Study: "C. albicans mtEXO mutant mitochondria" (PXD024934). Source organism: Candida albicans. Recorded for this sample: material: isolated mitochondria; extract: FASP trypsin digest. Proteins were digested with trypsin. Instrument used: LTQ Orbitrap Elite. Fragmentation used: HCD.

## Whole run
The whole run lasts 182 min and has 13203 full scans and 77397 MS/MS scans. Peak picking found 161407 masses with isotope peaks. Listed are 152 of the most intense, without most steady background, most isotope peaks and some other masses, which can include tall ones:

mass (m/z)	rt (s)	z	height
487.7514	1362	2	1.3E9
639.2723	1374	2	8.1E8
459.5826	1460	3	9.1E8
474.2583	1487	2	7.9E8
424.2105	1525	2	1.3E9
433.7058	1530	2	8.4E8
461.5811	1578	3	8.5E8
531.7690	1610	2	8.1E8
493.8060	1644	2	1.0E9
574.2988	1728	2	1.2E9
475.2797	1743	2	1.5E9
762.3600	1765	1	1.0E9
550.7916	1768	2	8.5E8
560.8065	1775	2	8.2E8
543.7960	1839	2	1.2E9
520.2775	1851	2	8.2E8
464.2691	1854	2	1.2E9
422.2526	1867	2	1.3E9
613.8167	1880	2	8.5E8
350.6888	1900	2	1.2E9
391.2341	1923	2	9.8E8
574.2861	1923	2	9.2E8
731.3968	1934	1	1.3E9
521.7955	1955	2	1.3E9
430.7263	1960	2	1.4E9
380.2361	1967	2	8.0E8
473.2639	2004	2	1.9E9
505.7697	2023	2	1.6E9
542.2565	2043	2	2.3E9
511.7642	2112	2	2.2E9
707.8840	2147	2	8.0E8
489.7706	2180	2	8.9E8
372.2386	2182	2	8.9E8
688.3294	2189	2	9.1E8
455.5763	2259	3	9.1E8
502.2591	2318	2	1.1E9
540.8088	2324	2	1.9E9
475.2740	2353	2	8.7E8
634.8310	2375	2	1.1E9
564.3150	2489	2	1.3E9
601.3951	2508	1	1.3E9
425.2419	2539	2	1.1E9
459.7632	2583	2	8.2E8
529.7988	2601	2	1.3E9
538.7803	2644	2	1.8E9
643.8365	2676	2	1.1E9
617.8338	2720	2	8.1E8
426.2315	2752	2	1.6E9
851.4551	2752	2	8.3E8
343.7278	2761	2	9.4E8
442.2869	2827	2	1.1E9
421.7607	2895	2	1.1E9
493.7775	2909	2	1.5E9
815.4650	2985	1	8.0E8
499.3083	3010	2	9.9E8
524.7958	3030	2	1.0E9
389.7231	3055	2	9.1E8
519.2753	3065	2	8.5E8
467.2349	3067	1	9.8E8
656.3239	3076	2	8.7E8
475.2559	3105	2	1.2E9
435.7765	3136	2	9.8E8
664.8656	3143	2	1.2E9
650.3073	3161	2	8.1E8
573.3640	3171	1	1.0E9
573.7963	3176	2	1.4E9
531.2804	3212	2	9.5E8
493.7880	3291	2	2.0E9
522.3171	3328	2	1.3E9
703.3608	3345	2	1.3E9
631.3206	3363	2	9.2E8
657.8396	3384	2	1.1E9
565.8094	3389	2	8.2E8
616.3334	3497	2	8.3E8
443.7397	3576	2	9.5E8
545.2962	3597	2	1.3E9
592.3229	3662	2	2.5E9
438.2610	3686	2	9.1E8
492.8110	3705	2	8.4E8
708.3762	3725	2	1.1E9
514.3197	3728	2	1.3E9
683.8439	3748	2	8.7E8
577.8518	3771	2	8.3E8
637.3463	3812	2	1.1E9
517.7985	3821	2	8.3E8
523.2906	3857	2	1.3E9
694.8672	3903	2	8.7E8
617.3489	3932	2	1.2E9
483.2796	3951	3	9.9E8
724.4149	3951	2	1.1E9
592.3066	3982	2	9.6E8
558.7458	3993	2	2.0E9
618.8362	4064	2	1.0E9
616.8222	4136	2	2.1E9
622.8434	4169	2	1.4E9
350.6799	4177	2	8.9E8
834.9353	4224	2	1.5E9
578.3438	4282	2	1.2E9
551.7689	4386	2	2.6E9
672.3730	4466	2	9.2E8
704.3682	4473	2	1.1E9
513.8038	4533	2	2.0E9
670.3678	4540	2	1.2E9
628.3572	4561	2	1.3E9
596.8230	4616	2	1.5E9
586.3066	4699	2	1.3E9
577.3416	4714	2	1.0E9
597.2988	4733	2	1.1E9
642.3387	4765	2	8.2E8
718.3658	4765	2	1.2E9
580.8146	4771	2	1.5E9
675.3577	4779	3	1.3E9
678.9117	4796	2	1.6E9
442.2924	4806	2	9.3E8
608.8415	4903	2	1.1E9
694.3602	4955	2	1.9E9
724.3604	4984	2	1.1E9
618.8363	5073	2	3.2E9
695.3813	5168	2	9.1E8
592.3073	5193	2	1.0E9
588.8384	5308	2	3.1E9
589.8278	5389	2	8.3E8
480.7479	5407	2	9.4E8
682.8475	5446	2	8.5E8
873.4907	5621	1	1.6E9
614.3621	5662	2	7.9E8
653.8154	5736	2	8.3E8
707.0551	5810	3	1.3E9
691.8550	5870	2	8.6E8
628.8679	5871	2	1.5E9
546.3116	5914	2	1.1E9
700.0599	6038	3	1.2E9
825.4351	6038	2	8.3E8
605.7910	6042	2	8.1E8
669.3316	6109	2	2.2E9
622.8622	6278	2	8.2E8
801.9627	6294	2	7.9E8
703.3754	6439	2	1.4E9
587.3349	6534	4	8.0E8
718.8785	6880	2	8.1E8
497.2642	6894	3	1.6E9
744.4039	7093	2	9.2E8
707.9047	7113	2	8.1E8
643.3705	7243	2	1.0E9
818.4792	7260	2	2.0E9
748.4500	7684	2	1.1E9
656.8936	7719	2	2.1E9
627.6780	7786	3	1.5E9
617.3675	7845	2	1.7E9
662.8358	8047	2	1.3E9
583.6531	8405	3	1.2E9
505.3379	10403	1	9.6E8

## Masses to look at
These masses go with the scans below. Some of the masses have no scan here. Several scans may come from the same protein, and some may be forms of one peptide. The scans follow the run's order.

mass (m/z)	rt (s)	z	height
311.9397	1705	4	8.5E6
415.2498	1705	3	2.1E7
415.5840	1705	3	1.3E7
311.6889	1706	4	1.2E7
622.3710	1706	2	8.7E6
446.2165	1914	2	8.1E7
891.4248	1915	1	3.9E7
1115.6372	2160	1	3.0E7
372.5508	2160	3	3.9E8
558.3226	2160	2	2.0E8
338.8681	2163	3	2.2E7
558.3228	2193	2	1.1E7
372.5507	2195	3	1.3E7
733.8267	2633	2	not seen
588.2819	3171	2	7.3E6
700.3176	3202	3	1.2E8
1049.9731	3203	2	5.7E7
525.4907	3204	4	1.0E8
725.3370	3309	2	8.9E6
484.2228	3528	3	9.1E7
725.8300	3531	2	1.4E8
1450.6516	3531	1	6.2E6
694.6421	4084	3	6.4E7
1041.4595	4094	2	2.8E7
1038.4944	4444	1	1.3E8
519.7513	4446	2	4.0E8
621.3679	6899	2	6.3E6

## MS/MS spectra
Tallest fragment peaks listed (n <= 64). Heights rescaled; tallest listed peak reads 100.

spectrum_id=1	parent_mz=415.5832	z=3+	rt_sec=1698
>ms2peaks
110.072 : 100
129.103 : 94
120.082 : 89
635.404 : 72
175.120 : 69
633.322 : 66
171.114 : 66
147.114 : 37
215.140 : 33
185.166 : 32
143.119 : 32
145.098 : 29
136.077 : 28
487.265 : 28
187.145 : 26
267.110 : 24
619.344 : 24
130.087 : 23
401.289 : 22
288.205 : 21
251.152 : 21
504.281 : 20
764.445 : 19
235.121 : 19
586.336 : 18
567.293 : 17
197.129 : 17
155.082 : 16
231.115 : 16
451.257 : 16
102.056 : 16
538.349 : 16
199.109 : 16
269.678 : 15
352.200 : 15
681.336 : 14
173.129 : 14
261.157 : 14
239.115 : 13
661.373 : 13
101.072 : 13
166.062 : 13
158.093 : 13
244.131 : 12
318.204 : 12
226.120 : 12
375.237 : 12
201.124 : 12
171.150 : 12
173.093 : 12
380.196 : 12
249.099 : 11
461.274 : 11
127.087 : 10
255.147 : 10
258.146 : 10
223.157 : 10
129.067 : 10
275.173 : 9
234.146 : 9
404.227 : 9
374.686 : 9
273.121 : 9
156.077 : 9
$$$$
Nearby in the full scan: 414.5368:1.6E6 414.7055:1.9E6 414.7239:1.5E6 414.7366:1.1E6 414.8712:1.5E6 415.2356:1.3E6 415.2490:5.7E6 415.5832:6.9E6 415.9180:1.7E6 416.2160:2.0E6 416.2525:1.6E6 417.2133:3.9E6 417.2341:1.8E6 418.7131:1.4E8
Sequence: KTLHEPHILR with an M+1 precursor
How sure: 0.99
Source protein: Acetyl-CoA hydrolase (ACH1, P83773)
Ions assigned: Imm-H at 110.07; y5 at 635.40; y1 at 175.12; y3 at 401.29; y2 at 288.21; y6 at 764.45; y7^2 at 451.26; Imm-E at 102.06; y4 at 538.35; y4^2 at 269.68; int TLH at 352.20; y1-17 at 158.09; y5^2 at 318.20; int LHE at 380.20

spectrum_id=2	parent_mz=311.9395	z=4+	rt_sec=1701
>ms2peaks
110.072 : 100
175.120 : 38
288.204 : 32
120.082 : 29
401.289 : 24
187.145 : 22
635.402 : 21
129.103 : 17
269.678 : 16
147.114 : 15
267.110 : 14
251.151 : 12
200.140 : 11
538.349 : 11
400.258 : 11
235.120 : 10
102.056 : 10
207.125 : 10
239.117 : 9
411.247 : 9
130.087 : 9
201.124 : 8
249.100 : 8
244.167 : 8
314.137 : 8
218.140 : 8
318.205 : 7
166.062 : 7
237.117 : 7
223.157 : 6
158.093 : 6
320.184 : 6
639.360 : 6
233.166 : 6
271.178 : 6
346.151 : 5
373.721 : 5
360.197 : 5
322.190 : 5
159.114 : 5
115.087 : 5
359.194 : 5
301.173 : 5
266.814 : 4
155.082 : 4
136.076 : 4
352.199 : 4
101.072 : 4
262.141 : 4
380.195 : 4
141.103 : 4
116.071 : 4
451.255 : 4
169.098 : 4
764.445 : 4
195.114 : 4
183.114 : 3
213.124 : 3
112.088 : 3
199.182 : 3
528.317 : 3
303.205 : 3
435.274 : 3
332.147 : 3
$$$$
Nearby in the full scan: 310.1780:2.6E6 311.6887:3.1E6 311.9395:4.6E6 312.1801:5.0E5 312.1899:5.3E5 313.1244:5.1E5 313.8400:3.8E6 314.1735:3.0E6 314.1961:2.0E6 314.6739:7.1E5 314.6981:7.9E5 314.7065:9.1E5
Sequence: KTLHEPHILR with an M+1 precursor
How sure: 0.99
Source protein: Acetyl-CoA hydrolase (ACH1, P83773)
Ions assigned: Imm-H at 110.07; y1 at 175.12; y2 at 288.20; y3 at 401.29; y5 at 635.40; y4^2 at 269.68; int HE at 267.11; int LH at 251.15; y4 at 538.35; int PH at 235.12; Imm-E at 102.06; int PH-28 at 207.13; int HE-28 at 239.12; int HE-18 at 249.10; y5^2 at 318.21; int LH-28 at 223.16; y1-17 at 158.09; y2-17 at 271.18; y6-18^2 at 373.72; y7^3 at 301.17; int TLH at 352.20; int LHE at 380.20; y7^2 at 451.26; y6 at 764.45; b2-17 at 213.12; Imm-R-17 at 112.09

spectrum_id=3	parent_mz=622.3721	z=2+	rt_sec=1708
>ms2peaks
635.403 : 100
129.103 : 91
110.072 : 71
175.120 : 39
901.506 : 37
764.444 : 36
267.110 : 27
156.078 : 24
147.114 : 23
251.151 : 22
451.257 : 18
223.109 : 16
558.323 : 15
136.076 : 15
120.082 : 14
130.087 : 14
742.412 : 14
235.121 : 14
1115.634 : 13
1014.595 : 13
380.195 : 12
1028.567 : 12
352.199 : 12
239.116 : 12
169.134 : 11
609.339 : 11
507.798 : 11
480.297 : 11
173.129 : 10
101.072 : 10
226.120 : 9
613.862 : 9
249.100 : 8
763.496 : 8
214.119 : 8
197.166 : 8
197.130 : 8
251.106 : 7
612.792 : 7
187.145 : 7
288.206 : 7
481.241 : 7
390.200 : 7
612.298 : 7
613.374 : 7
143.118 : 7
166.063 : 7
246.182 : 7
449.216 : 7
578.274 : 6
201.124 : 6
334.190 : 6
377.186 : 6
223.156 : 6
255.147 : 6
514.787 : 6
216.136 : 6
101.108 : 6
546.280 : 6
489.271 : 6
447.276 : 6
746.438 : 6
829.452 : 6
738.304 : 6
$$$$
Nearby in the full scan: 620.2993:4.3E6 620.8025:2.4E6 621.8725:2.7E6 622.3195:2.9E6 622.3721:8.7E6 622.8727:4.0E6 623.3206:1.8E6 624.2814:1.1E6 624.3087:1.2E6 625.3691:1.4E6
Sequence: KTLHEPHILR
How sure: 0.99
Source protein: Acetyl-CoA hydrolase (ACH1, P83773)
Ions assigned: y5 at 635.40; Imm-H at 110.07; y1 at 175.12; y7 at 901.51; y6 at 764.44; int HE at 267.11; int LH at 251.15; y7^2 at 451.26; y9^2 at 558.32; int PH at 235.12; y9 at 1115.63; y8 at 1014.60; int LHE at 380.20; int TLH at 352.20; int HE-28 at 239.12; b5 at 609.34; y8^2 at 507.80; b4 at 480.30; parent-17^2 at 613.86; int HE-18 at 249.10; y2 at 288.21; int TLHE at 481.24; parent-18^2 at 613.37; int TLH-18 at 334.19; int LH-28 at 223.16; a1 at 101.11; y6-18 at 746.44
Looks chimeric with: VNNSSPVGVGADK (2+), giving y1 at 147.11; b2 at 214.12; y4 at 390.20; y5 at 489.27; y8 at 742.41; y9 at 829.45

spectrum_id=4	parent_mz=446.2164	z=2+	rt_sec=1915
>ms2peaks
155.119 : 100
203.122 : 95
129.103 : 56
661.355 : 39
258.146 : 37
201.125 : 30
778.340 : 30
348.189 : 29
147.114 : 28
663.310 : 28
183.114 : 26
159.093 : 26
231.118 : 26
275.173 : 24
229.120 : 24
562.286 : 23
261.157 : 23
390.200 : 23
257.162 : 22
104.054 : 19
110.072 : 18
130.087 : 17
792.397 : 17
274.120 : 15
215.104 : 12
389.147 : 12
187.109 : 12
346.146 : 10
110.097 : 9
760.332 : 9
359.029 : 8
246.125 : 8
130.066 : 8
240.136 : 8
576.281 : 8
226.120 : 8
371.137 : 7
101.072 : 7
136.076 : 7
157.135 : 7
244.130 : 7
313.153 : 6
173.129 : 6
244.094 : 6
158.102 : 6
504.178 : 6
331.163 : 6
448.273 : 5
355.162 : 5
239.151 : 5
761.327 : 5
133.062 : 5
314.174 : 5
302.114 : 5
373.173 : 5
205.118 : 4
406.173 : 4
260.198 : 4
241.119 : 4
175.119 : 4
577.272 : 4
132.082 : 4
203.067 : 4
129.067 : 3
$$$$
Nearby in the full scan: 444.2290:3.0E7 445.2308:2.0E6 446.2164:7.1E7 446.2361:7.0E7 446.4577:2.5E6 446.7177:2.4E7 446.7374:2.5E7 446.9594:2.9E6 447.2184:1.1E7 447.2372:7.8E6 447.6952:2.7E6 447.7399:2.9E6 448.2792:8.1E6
Sequence: LDSWDQK
How sure: 0.99
Source protein: Acetyl-CoA hydrolase (ACH1, P83773)
Ions assigned: y1-18 at 129.10; y2-17 at 258.15; a2 at 201.13; y6 at 778.34; y1 at 147.11; y5 at 663.31; Imm-W at 159.09; y2 at 275.17; b2 at 229.12; y3 at 390.20; y2-18 at 257.16; y1-17 at 130.09; int DSW at 389.15; y6-18 at 760.33; y4 at 576.28; int DSW-18 at 371.14; Imm-Q at 101.07; int DSWD at 504.18; y3-17 at 373.17

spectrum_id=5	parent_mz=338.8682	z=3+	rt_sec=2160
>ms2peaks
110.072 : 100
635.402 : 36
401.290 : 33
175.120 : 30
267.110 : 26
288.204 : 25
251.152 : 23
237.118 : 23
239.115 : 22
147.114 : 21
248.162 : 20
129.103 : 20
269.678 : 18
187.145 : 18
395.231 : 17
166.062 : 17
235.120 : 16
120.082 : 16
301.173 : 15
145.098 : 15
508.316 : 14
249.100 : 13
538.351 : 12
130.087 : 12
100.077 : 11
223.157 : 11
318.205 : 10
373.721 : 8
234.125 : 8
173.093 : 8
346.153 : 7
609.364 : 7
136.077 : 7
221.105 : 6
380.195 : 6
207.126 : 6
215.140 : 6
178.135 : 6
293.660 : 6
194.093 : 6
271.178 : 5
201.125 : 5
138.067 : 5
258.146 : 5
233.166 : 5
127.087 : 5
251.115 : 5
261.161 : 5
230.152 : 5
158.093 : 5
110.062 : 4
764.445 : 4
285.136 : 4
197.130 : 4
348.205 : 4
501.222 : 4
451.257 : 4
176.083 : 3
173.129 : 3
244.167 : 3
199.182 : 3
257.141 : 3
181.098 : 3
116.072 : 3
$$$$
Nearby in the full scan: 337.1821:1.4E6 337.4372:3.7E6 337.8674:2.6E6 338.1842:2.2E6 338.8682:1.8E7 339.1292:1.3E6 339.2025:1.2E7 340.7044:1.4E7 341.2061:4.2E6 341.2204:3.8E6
Relative to scan 3, the neutral mass is about 229.15 Da lighter. Recurring here: scan 3's y1, y2, y5, y6 and y7^2. Moved by the same mass: scan 3's b4 to 251.15 (b2 here), b5 to 380.20 (b3 here).
Sequence: LHEPHILR
How sure: 0.99
Source protein: Acetyl-CoA hydrolase (ACH1, P83773)
Ions assigned: Imm-H at 110.07; y5 at 635.40; y3 at 401.29; y1 at 175.12; int HE at 267.11; y2 at 288.20; b2 at 251.15; int HE-28 at 239.12; y4^2 at 269.68; int PH at 235.12; y7^3 at 301.17; int HE-18 at 249.10; y4 at 538.35; a2 at 223.16; y5^2 at 318.21; y6-18^2 at 373.72; b3 at 380.20; int PH-28 at 207.13; y2-17 at 271.18; y1-17 at 158.09; y6 at 764.45; int PHI at 348.21; int HEPH at 501.22; y7^2 at 451.26

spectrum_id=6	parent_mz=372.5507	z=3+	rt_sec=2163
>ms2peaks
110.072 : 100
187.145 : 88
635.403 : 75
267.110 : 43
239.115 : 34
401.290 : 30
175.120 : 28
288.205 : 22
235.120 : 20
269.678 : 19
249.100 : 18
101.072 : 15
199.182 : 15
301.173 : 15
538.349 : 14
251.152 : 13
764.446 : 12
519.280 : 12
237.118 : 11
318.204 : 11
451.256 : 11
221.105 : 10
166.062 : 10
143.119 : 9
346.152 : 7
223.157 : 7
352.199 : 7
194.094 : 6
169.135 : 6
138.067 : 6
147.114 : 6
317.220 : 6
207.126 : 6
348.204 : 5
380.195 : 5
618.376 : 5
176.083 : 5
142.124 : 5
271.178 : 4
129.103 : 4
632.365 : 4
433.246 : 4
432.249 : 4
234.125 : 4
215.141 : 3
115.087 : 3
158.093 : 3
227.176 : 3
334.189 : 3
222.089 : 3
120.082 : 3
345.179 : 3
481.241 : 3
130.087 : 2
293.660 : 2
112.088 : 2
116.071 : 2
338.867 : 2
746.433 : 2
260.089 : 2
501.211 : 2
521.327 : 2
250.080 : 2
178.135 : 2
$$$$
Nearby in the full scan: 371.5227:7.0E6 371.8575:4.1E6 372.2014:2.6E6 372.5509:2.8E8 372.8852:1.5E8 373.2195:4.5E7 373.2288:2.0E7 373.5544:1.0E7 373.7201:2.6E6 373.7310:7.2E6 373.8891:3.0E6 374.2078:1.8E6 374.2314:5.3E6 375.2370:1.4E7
Relative to scan 5, this peptide measures about 101.05 Da heavier. Recurring here: that scan's y3, y4, y4^2, y5, y5^2, y6, y7^2 and y7^3. Moved by the same mass: scan 5's b2 to 352.20 (b3 here), b3 to 481.24 (b4 here).
Sequence: TLHEPHILR
How sure: 0.99
Source protein: Acetyl-CoA hydrolase (ACH1, P83773)
Ions assigned: Imm-H at 110.07; a2 at 187.15; y5 at 635.40; int HE at 267.11; int HE-28 at 239.12; y3 at 401.29; y1 at 175.12; y2 at 288.21; int PH at 235.12; y4^2 at 269.68; int HE-18 at 249.10; int IL-28 at 199.18; y7^3 at 301.17; y4 at 538.35; int LH at 251.15; y6 at 764.45; y5^2 at 318.20; y7^2 at 451.26; int LH-28 at 223.16; b3 at 352.20; int PH-28 at 207.13; int PHI at 348.20; int LHE at 380.20; y5-17 at 618.38; y2-17 at 271.18; b2 at 215.14; y1-17 at 158.09; int IL at 227.18; b3-18 at 334.19; b4 at 481.24; Imm-R-17 at 112.09; y8^3 at 338.87; y6-18 at 746.43; y4-17 at 521.33

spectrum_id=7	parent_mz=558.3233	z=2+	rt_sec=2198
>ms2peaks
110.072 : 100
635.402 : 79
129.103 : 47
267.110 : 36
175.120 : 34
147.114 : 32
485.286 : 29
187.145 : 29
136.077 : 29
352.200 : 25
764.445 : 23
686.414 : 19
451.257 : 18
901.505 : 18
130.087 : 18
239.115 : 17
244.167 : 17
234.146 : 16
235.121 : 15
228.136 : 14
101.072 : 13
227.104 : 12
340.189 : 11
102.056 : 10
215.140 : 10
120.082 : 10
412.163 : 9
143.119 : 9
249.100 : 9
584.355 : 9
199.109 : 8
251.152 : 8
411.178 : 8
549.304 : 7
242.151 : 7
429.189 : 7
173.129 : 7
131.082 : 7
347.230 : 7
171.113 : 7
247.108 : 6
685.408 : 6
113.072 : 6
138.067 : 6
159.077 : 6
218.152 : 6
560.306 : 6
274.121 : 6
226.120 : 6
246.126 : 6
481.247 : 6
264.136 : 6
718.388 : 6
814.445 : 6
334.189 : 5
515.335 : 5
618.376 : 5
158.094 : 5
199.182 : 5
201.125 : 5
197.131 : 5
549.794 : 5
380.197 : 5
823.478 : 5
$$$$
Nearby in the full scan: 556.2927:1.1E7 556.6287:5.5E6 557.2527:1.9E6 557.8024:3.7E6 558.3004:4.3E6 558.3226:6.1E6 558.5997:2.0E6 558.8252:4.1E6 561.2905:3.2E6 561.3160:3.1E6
The same neutral mass as scan 6, at another charge. The peaks in common include scan 6's b2, b3, b4, y1, y5, y6 and y7^2.
Sequence: TLHEPHILR
How sure: 0.99
Source protein: Acetyl-CoA hydrolase (ACH1, P83773)
Ions assigned: Imm-H at 110.07; y5 at 635.40; y1 at 175.12; a2 at 187.15; b3 at 352.20; y6 at 764.45; y7^2 at 451.26; y7 at 901.51; Imm-E at 102.06; b2 at 215.14; b4 at 481.25; b3-18 at 334.19; y5-17 at 618.38; y1-17 at 158.09; b2-18 at 197.13; int LHE at 380.20
Looks chimeric with: QYHPEILSK (2+), giving y1 at 147.11; y2 at 234.15; y3 at 347.23; b3 at 429.19; y6 at 686.41; y7 at 823.48

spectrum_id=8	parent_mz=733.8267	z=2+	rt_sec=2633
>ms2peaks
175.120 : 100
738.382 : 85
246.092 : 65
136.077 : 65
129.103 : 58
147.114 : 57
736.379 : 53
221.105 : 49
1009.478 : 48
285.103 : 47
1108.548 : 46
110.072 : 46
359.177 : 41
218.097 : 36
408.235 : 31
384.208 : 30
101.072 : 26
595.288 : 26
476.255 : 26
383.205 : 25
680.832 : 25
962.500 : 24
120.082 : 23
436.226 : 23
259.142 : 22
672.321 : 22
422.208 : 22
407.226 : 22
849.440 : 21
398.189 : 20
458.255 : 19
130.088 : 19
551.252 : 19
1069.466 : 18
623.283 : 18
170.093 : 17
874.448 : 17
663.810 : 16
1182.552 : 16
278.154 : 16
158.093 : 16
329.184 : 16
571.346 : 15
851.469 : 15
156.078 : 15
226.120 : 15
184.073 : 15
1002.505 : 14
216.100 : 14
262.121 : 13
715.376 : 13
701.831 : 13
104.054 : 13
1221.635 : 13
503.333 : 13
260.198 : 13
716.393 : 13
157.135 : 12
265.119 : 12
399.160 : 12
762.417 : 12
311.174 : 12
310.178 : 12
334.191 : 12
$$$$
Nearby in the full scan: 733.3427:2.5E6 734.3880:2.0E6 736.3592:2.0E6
Sequence: M(+15.99)HLNFQEN(+0.98)GTMK
How sure: 0.98
Source protein: Acetyl-CoA hydrolase (ACH1, P83773)
Ions assigned: y1-18 at 129.10; y1 at 147.11; b2-64 at 221.11; b2 at 285.10; Imm-H at 110.07; Imm-Q at 101.07; Imm-F at 120.08; y4 at 436.23; b3 at 398.19; y1-17 at 130.09; y5 at 551.25; y9 at 1069.47; y10 at 1182.55; y2 at 278.15; parent-64^2 at 701.83; Imm-M at 104.05; b3-64 at 334.19

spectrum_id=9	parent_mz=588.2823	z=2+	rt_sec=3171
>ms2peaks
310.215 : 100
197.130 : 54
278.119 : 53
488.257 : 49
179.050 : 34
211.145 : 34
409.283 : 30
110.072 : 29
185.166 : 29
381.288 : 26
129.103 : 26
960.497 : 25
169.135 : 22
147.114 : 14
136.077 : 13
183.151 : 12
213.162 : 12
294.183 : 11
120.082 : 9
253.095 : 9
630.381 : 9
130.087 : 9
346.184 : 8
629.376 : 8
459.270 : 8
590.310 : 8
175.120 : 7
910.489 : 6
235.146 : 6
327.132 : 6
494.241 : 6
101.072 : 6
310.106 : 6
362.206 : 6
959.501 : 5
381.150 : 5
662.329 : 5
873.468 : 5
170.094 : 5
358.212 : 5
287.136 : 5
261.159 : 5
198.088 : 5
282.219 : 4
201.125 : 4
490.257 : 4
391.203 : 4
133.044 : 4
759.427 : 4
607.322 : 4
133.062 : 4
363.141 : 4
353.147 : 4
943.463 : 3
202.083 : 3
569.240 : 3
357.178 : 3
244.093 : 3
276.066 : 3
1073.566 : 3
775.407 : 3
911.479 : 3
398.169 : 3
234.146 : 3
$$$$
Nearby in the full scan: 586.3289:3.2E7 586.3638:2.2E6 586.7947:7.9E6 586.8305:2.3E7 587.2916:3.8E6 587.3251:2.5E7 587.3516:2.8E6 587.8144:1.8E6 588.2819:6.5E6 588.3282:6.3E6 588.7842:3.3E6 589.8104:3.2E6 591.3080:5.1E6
Sequence: HDQLIC(+57.02)DFK
How sure: 0.90
Source protein: Rav2p (RAV2, A0A1D8PQ08)
Ions assigned: Imm-H at 110.07; y1-18 at 129.10; y1 at 147.11; y2 at 294.18; Imm-F at 120.08; b2 at 253.10; y1-17 at 130.09; b4 at 494.24; Imm-Q at 101.07; b3 at 381.15; y3-18 at 391.20; Imm-C(cam) at 133.04; b5 at 607.32; b3-18 at 363.14; y4 at 569.24

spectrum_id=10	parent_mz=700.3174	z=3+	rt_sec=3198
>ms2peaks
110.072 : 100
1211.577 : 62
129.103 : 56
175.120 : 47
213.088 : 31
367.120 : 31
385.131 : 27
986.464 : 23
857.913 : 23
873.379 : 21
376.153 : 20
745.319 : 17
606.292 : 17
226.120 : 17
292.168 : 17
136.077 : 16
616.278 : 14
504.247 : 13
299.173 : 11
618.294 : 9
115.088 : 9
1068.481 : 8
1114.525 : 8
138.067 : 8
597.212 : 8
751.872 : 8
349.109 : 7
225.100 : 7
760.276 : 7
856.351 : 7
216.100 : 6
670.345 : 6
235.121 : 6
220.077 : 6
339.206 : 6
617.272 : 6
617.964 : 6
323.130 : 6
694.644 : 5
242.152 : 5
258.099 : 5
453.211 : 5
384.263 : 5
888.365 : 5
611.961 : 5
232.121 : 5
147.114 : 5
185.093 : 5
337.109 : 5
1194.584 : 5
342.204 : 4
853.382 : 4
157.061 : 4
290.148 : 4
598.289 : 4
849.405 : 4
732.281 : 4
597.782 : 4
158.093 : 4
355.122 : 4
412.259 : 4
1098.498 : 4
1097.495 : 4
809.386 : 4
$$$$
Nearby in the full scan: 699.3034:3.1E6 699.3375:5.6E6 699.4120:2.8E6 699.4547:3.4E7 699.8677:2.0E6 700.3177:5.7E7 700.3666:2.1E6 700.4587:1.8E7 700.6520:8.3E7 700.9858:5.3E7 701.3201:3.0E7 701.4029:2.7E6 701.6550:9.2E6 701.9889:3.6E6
Sequence: C(+57.02)SHPDYKPQLQEYYDR
How sure: 0.99
Source protein: Acetyl-CoA hydrolase (ACH1, P83773)
Ions assigned: Imm-H at 110.07; y9 at 1211.58; y1 at 175.12; int PD at 213.09; b3-18 at 367.12; b3 at 385.13; y7 at 986.46; y13^2 at 857.91; y6 at 873.38; int PDY at 376.15; y5 at 745.32; y9^2 at 606.29; int PQ at 226.12; int YK at 292.17; Imm-Y at 136.08; y4 at 616.28; int PDYK at 504.25; y14^3+i at 618.29; y8 at 1114.53; b5 at 597.21; y11^2 at 751.87; int SH at 225.10; b6 at 760.28; y6-17 at 856.35; y10^2 at 670.35; int HP at 235.12; a2 at 220.08; int PQL at 339.21; y14^3 at 617.96; parent-17^3 at 694.64; int QL at 242.15; y3 at 453.21; b7 at 888.37; int PD-28 at 185.09; y2 at 290.15; y13-17^2 at 849.41; a6 at 732.28; y9-17^2 at 597.78; y1-17 at 158.09; y8-17+i at 1098.50; y8-17 at 1097.50; y12^2 at 809.39

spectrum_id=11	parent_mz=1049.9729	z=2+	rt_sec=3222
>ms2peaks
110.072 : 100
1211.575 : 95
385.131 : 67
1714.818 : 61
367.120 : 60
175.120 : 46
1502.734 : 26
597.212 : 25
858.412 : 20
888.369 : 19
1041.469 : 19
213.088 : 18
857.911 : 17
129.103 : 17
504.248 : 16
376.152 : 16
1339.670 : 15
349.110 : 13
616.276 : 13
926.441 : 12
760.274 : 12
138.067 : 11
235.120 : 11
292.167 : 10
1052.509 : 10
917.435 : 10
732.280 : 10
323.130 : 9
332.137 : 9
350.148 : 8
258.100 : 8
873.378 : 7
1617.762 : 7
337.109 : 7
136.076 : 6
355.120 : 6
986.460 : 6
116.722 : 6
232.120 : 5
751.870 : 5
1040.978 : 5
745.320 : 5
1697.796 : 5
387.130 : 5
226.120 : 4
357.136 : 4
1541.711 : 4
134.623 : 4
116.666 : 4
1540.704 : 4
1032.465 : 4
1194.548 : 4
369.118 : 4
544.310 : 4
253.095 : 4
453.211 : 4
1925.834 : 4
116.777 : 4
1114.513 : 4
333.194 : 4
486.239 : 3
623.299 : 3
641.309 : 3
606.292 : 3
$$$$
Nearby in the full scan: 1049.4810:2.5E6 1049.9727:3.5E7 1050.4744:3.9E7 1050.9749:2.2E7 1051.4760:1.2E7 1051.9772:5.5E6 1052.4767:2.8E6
Same neutral mass as scan 10, in a different charge state and at about the same time. Recurring here: that scan's y5, y6, y7, y8, y9, y9^2, y11^2 and y13^2.
Sequence: C(+57.02)SHPDYKPQLQEYYDR
How sure: 0.99
Source protein: Acetyl-CoA hydrolase (ACH1, P83773)
Ions assigned: Imm-H at 110.07; y9 at 1211.58; b3 at 385.13; y13 at 1714.82; b3-18 at 367.12; y1 at 175.12; y11 at 1502.73; b5 at 597.21; y13^2+i at 858.41; b7 at 888.37; parent-17^2 at 1041.47; int PD at 213.09; y13^2 at 857.91; int PDYK at 504.25; int PDY at 376.15; y10 at 1339.67; y4 at 616.28; y14^2 at 926.44; b6 at 760.27; int HP at 235.12; int YK at 292.17; y14-18^2 at 917.44; a6 at 732.28; int HPD at 350.15; y6 at 873.38; y12 at 1617.76; Imm-Y at 136.08; y7 at 986.46; y11^2 at 751.87; y5 at 745.32; y13-17 at 1697.80; int PQ at 226.12; a3 at 357.14; y9-17 at 1194.55; y3 at 453.21; y8 at 1114.51; y9^2 at 606.29

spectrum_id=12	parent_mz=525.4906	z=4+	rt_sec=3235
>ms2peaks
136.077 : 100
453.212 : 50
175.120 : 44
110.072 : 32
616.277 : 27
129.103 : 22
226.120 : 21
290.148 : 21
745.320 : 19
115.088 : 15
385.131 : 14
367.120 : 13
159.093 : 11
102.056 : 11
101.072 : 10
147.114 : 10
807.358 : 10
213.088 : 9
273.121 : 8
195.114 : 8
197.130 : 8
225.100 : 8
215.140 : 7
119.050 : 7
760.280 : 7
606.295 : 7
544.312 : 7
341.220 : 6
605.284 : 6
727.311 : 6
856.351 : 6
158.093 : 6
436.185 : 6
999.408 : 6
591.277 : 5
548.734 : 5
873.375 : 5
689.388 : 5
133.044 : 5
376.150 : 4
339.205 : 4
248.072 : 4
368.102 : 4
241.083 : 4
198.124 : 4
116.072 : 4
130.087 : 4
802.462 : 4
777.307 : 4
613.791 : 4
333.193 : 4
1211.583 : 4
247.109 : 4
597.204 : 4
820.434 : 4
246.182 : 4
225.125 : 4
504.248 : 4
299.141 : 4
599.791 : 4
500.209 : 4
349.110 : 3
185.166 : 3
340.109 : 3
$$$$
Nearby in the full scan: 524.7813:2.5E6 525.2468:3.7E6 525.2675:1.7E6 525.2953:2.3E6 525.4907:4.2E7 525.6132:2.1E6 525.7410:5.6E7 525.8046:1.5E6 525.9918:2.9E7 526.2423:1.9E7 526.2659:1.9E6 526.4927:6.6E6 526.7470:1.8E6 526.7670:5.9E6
The same neutral mass as scan 11, at another charge and at about the same time. Shared peaks include scan 11's b6, y1, y3, y4, y5, y6, y9 and y9^2.
Sequence: C(+57.02)SHPDYKPQLQEYYDR
How sure: 0.99
Source protein: Acetyl-CoA hydrolase (ACH1, P83773)
Ions assigned: Imm-Y at 136.08; y3 at 453.21; y1 at 175.12; Imm-H at 110.07; y4 at 616.28; int PQ at 226.12; y2 at 290.15; y5 at 745.32; b3 at 385.13; b3-18 at 367.12; Imm-E at 102.06; Imm-Q at 101.07; int PD at 213.09; y2-17 at 273.12; int SH at 225.10; b6 at 760.28; y9^2 at 606.30; y5-18 at 727.31; y6-17 at 856.35; y1-17 at 158.09; y3-17 at 436.19; b9-17^2 at 548.73; y6 at 873.38; a1 at 133.04; int PDY at 376.15; int PQL at 339.21; b2 at 248.07; int PQ-28 at 198.12; b10^2 at 613.79; y9 at 1211.58; int PDYK at 504.25

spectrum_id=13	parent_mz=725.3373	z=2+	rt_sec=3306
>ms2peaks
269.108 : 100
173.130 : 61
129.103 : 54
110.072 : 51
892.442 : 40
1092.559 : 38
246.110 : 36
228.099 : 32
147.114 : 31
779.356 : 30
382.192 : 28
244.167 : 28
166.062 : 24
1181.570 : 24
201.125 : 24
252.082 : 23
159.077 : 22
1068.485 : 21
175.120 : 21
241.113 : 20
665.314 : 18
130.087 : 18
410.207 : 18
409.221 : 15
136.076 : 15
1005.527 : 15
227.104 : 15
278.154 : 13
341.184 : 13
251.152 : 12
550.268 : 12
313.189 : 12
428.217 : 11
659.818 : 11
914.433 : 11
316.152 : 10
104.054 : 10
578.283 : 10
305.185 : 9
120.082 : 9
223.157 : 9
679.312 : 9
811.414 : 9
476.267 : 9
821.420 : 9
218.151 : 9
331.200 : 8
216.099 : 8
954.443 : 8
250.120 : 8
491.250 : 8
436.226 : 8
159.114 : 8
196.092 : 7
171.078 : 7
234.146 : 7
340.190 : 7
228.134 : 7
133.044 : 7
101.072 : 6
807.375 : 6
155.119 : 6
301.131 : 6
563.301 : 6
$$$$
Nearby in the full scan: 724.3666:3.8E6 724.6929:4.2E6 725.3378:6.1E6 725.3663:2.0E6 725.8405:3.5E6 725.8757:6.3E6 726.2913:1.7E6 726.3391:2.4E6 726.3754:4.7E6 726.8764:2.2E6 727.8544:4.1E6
Compared with scan 8, the neutral mass is about 16.98 Da lighter. Recurring here: scan 8's y1, y2 and y4.
Sequence: MHLNFQENGTMK
How sure: 0.99
Source protein: Acetyl-CoA hydrolase (ACH1, P83773)
Ions assigned: b2 at 269.11; y1-18 at 129.10; Imm-H at 110.07; y1 at 147.11; b3 at 382.19; y10 at 1181.57; y9 at 1068.49; a2 at 241.11; y1-17 at 130.09; y2 at 278.15; y5 at 550.27; y11^2 at 659.82; Imm-M at 104.05; Imm-F at 120.08; y6 at 679.31; y8 at 954.44; y4 at 436.23; Imm-Q at 101.07; y7 at 807.38
Looks chimeric with: TGSISIINSSGEASK (2+), giving b2 at 159.08; y2 at 234.15; b3 at 246.11; y3 at 305.19; y5 at 491.25; y6 at 578.28; y7 at 665.31; y8 at 779.36; y9 at 892.44; y10 at 1005.53; y11 at 1092.56

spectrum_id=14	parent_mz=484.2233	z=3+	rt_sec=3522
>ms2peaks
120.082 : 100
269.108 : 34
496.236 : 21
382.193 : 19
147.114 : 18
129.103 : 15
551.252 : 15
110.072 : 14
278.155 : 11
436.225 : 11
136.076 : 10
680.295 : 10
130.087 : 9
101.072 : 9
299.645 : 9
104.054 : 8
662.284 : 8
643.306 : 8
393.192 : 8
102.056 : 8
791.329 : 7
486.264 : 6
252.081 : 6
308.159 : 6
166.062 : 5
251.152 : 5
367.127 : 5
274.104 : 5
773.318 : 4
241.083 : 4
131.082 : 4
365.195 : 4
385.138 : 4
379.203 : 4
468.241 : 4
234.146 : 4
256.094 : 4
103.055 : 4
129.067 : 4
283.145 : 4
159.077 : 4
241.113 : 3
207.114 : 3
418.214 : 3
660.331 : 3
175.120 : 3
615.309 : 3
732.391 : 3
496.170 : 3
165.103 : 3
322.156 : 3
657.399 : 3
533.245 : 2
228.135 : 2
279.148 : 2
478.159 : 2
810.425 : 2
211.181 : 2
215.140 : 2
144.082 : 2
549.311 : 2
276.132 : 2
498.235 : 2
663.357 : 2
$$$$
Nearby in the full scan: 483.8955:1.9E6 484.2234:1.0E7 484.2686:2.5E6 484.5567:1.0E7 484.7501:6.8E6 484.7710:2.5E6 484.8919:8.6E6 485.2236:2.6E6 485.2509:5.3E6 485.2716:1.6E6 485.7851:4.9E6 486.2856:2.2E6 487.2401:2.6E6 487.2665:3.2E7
Against scan 13, this peptide measures about 0.99 Da heavier. Shared peaks include scan 13's b2, b3, y1, y2 and y4. Moved by the same mass: that scan's y5 to 551.25, y6 to 680.30.
Sequence: MHLNFQEN(+0.98)GTMK
How sure: 0.90
Source protein: Acetyl-CoA hydrolase (ACH1, P83773)
Ions assigned: Imm-F at 120.08; b2 at 269.11; b4 at 496.24; b3 at 382.19; y1 at 147.11; y1-18 at 129.10; y5 at 551.25; Imm-H at 110.07; y2 at 278.16; y4 at 436.23; y6 at 680.30; y1-17 at 130.09; Imm-Q at 101.07; Imm-M at 104.05; y6-18 at 662.28; b5 at 643.31; Imm-E at 102.06; y7-17 at 791.33; int HL at 251.15; int N(+0.98)GT at 274.10; int GT-28 at 131.08; int HLN at 365.20; y3 at 379.20; a4 at 468.24; int N(+0.98)GT-18 at 256.09; int GT at 159.08; a2 at 241.11; y4-18 at 418.21; a5 at 615.31; b5^2 at 322.16; y5-18 at 533.25; int LN at 228.14; y5^2 at 276.13

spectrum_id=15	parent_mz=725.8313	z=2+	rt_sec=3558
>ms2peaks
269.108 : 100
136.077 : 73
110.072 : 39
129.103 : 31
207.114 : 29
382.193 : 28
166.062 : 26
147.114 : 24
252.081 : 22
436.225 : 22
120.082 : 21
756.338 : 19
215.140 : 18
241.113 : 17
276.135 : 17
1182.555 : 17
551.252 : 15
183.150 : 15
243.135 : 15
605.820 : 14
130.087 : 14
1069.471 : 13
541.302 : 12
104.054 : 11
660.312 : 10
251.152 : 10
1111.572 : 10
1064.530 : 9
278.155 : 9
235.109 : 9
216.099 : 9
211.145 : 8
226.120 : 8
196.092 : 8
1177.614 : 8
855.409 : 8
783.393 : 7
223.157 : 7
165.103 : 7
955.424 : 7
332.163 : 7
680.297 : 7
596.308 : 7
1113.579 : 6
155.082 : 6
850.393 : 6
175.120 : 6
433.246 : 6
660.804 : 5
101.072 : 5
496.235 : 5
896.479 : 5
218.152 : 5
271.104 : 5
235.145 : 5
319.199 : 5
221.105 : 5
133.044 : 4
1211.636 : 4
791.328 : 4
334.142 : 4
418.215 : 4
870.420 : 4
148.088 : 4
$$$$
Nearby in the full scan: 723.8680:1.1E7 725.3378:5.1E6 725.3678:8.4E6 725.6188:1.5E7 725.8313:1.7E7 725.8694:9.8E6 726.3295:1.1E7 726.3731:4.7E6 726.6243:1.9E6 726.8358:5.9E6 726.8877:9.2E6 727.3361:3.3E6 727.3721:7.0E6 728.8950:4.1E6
The same neutral mass as scan 14, in a different charge state. The peaks in common include scan 14's b2, b3, b4, y1, y2, y4, y5 and y6.
Sequence: MHLNFQEN(+0.98)GTMK
How sure: 0.99
Source protein: Acetyl-CoA hydrolase (ACH1, P83773)
Ions assigned: b2 at 269.11; Imm-H at 110.07; y1-18 at 129.10; b3 at 382.19; y1 at 147.11; y4 at 436.23; Imm-F at 120.08; a2 at 241.11; int FQ at 276.14; y10 at 1182.56; y5 at 551.25; y1-17 at 130.09; y9 at 1069.47; Imm-M at 104.05; y11^2 at 660.31; int HL at 251.15; y2 at 278.16; int HL-28 at 223.16; y8 at 955.42; y6 at 680.30; Imm-Q at 101.07; b4 at 496.24; y7-17 at 791.33; y4-18 at 418.22

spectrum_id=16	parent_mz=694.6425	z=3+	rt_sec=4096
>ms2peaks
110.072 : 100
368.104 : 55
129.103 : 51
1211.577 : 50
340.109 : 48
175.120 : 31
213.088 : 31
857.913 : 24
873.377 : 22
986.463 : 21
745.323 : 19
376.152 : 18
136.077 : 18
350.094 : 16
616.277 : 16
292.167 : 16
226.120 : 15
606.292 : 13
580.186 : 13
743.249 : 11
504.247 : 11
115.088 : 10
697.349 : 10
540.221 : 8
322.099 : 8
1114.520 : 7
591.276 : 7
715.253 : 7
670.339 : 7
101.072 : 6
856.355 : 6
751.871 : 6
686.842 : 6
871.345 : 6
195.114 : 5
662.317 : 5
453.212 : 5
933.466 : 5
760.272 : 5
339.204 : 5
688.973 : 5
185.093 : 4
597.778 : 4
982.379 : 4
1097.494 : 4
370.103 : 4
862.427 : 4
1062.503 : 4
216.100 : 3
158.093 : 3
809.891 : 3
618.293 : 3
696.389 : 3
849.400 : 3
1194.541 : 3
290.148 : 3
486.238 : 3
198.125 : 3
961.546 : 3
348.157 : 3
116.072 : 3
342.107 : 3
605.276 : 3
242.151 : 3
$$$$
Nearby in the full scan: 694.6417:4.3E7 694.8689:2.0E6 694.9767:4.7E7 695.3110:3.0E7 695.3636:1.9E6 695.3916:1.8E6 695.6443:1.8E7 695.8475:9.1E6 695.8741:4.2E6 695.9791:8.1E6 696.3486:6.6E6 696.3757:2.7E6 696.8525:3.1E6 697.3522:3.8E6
Relative to scan 10, this peptide measures about 17.02 Da lighter. Recurring here: that scan's y6, y7, y8, y9, y9^2, y10^2, y11^2 and y13^2. Moved by the same mass: scan 10's b3 to 368.10, b5 to 580.19, b6 to 743.25, b7 to 871.35.
Sequence: C(+39.99)SHPDYKPQLQEYYDR
How sure: 0.70
Other contenders: none of these, probability 0.30
Source protein: Acetyl-CoA hydrolase (ACH1, P83773), if the peptide is right
Ions assigned: Imm-H at 110.07; b3 at 368.10; y9 at 1211.58; a3 at 340.11; y1 at 175.12; int PD at 213.09; y13^2 at 857.91; y6 at 873.38; y7 at 986.46; y5 at 745.32; int PDY at 376.15; Imm-Y at 136.08; b3-18 at 350.09; y4 at 616.28; int YK at 292.17; int PQ at 226.12; y9^2 at 606.29; b5 at 580.19; b6 at 743.25; int PDYK at 504.25; b9-17^2 at 540.22; y8 at 1114.52; a6 at 715.25; y10^2 at 670.34; Imm-Q at 101.07; y6-17 at 856.36; y11^2 at 751.87; b7 at 871.35; y3 at 453.21; int PQL at 339.20; parent-17^3 at 688.97; int PD-28 at 185.09; y9-17^2 at 597.78; y8-17 at 1097.49; y1-17 at 158.09; y13-17^2 at 849.40; y9-17 at 1194.54; y2 at 290.15; int PQ-28 at 198.13; b10^2 at 605.28; int QL at 242.15

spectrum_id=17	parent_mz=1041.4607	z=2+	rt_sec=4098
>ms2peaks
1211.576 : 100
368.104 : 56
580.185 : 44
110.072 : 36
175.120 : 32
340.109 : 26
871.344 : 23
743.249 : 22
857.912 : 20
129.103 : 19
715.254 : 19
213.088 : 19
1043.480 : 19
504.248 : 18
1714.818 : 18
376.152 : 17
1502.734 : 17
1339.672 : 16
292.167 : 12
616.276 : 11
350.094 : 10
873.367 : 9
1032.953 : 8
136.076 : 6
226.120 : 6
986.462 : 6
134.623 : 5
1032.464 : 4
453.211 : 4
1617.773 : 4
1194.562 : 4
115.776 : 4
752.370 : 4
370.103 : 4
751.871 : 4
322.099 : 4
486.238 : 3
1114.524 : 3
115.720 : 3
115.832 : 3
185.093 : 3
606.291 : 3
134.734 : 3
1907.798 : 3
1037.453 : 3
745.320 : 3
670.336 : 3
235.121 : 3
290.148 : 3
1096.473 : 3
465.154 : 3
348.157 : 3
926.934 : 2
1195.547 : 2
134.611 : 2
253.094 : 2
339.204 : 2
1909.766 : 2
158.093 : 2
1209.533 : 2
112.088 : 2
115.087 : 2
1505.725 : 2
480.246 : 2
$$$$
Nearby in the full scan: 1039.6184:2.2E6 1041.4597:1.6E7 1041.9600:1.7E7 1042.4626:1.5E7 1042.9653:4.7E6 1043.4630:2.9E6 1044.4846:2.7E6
Against scan 10, the neutral mass is about 17.02 Da lighter. Recurring here: scan 10's y5, y7, y8, y9, y9^2, y10^2, y11^2 and y13^2. Shifted by that mass: scan 10's b3 to 368.10, b5 to 580.19, b6 to 743.25, b7 to 871.34.
Sequence: C(+39.99)SHPDYKPQLQEYYDR
How sure: 0.70
Other contenders: none of these, probability 0.30
Source protein: Acetyl-CoA hydrolase (ACH1, P83773), if the peptide is right
Ions assigned: y9 at 1211.58; b3 at 368.10; b5 at 580.19; Imm-H at 110.07; y1 at 175.12; a3 at 340.11; b7 at 871.34; b6 at 743.25; y13^2 at 857.91; a6 at 715.25; int PD at 213.09; int PDYK at 504.25; y13 at 1714.82; int PDY at 376.15; y11 at 1502.73; y10 at 1339.67; int YK at 292.17; y4 at 616.28; b3-18 at 350.09; parent-17^2 at 1032.95; Imm-Y at 136.08; int PQ at 226.12; y7 at 986.46; y3 at 453.21; y12 at 1617.77; y11^2+i at 752.37; y11^2 at 751.87; y8 at 1114.52; int PD-28 at 185.09; y9^2 at 606.29; b15 at 1907.80; y5 at 745.32; y10^2 at 670.34; int HP at 235.12; y2 at 290.15; b4 at 465.15; int PQL at 339.20; y1-17 at 158.09; b10 at 1209.53; Imm-R-17 at 112.09

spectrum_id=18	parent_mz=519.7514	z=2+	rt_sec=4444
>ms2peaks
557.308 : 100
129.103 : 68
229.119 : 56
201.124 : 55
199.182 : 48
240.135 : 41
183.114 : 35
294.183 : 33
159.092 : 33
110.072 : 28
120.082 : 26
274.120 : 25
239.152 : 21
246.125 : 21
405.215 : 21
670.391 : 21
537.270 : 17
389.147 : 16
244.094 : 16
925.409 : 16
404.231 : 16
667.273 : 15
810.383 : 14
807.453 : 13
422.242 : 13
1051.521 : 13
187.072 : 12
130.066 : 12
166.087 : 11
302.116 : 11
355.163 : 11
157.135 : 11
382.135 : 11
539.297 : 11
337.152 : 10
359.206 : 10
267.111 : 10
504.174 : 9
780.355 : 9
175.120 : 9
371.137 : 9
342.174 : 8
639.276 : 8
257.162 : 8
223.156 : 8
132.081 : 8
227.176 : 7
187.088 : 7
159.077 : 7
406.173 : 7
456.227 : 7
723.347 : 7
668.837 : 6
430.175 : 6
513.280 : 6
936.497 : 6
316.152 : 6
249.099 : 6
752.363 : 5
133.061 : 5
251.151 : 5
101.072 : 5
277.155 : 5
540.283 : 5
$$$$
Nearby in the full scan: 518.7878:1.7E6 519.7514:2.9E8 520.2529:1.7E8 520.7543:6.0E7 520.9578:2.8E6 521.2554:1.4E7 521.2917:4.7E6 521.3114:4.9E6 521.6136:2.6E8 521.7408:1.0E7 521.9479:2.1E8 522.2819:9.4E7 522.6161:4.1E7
Relative to scan 4, the neutral mass is about 147.07 Da heavier. The peaks in common include scan 4's b2. Moved by the same mass: that scan's y1 to 294.18 (y2 here), y2 to 422.24 (y3 here), y3 to 537.27 (y4 here), y4 to 723.35 (y5 here), y5 to 810.38 (y6 here).
Sequence: LDSWDQKF
How sure: 0.99
Source protein: Acetyl-CoA hydrolase (ACH1, P83773)
Ions assigned: b2 at 229.12; a2 at 201.12; y2 at 294.18; Imm-W at 159.09; Imm-F at 120.08; y3-17 at 405.22; y4 at 537.27; int DSW at 389.15; y7 at 925.41; y3-18 at 404.23; y6 at 810.38; y3 at 422.24; y1 at 166.09; int DSWD at 504.17; int DSW-18 at 371.14; y5 at 723.35; int WDQ at 430.18; b3 at 316.15; Imm-Q at 101.07; y2-17 at 277.16

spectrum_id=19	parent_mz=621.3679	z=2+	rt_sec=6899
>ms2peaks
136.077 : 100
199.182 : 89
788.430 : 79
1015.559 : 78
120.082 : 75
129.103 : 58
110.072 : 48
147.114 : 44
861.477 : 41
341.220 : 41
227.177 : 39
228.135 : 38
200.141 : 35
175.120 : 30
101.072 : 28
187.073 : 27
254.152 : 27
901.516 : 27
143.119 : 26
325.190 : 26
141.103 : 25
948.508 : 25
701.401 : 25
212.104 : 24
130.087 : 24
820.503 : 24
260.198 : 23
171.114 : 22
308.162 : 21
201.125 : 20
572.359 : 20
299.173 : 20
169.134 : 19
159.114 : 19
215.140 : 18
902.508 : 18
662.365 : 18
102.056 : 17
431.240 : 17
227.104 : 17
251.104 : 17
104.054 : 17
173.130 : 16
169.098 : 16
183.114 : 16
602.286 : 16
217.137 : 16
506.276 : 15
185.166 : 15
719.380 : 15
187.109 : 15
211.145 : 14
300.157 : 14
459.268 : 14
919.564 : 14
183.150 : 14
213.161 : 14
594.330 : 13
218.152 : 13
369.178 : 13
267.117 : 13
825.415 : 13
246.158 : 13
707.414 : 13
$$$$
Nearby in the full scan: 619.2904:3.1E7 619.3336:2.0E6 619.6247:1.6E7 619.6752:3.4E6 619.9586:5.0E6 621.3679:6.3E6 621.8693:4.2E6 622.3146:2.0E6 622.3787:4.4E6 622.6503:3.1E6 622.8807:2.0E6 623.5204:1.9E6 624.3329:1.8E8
Sequence: IINLSELVNAR
How sure: 0.99
Source protein: RBR-type E3 ubiquitin transferase (CAALFM_C114170WA, A0A1D8PFW5)
Ions assigned: a2 at 199.18; y7 at 788.43; y9 at 1015.56; b3 at 341.22; b2 at 227.18; y1 at 175.12; y8 at 901.52; y6 at 701.40; y5 at 572.36; Imm-E at 102.06; y4 at 459.27; y2 at 246.16

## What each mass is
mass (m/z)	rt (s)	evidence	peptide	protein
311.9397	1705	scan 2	KTLHEPHILR with an M+1 precursor	ACH1
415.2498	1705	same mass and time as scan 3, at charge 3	KTLHEPHILR	ACH1
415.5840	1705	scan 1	KTLHEPHILR with an M+1 precursor	ACH1
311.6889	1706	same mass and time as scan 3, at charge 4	KTLHEPHILR	ACH1
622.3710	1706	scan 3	KTLHEPHILR	ACH1
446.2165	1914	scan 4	LDSWDQK	ACH1
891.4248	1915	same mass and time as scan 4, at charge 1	LDSWDQK	ACH1
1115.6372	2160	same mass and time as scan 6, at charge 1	TLHEPHILR	ACH1
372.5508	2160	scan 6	TLHEPHILR	ACH1
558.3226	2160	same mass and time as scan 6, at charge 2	TLHEPHILR	ACH1
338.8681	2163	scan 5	LHEPHILR	ACH1
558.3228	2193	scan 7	TLHEPHILR	ACH1
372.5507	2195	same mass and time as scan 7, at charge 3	TLHEPHILR	ACH1
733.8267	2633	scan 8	M(+15.99)HLNFQEN(+0.98)GTMK	ACH1
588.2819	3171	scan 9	HDQLIC(+57.02)DFK	RAV2
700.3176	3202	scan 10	C(+57.02)SHPDYKPQLQEYYDR	ACH1
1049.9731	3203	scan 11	C(+57.02)SHPDYKPQLQEYYDR	ACH1
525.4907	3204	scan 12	C(+57.02)SHPDYKPQLQEYYDR	ACH1
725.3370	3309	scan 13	MHLNFQENGTMK	ACH1
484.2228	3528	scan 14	MHLNFQEN(+0.98)GTMK	ACH1
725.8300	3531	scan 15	MHLNFQEN(+0.98)GTMK	ACH1
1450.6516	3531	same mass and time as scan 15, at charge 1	MHLNFQEN(+0.98)GTMK	ACH1
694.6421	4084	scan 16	C(+39.99)SHPDYKPQLQEYYDR (uncertain)	ACH1, if the peptide is right
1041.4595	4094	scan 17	C(+39.99)SHPDYKPQLQEYYDR (uncertain)	ACH1, if the peptide is right
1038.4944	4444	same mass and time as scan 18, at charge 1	LDSWDQKF	ACH1
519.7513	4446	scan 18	LDSWDQKF	ACH1
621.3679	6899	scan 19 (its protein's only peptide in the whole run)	IINLSELVNAR	RBR-type E3 ubiquitin transferase (A0A1D8PFW5) (rests on one peptide)

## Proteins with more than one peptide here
- Scans 1, 2, 3, 4, 5, 6, 7, 8, 10, 11, 12, 13, 14, 15 and 18: 7 peptides of Acetyl-CoA hydrolase (ACH1, P83773). These scans cover residues 467-482, 491-500 and 505-524 of its 524 residues. Scans 16 and 17 may belong here too.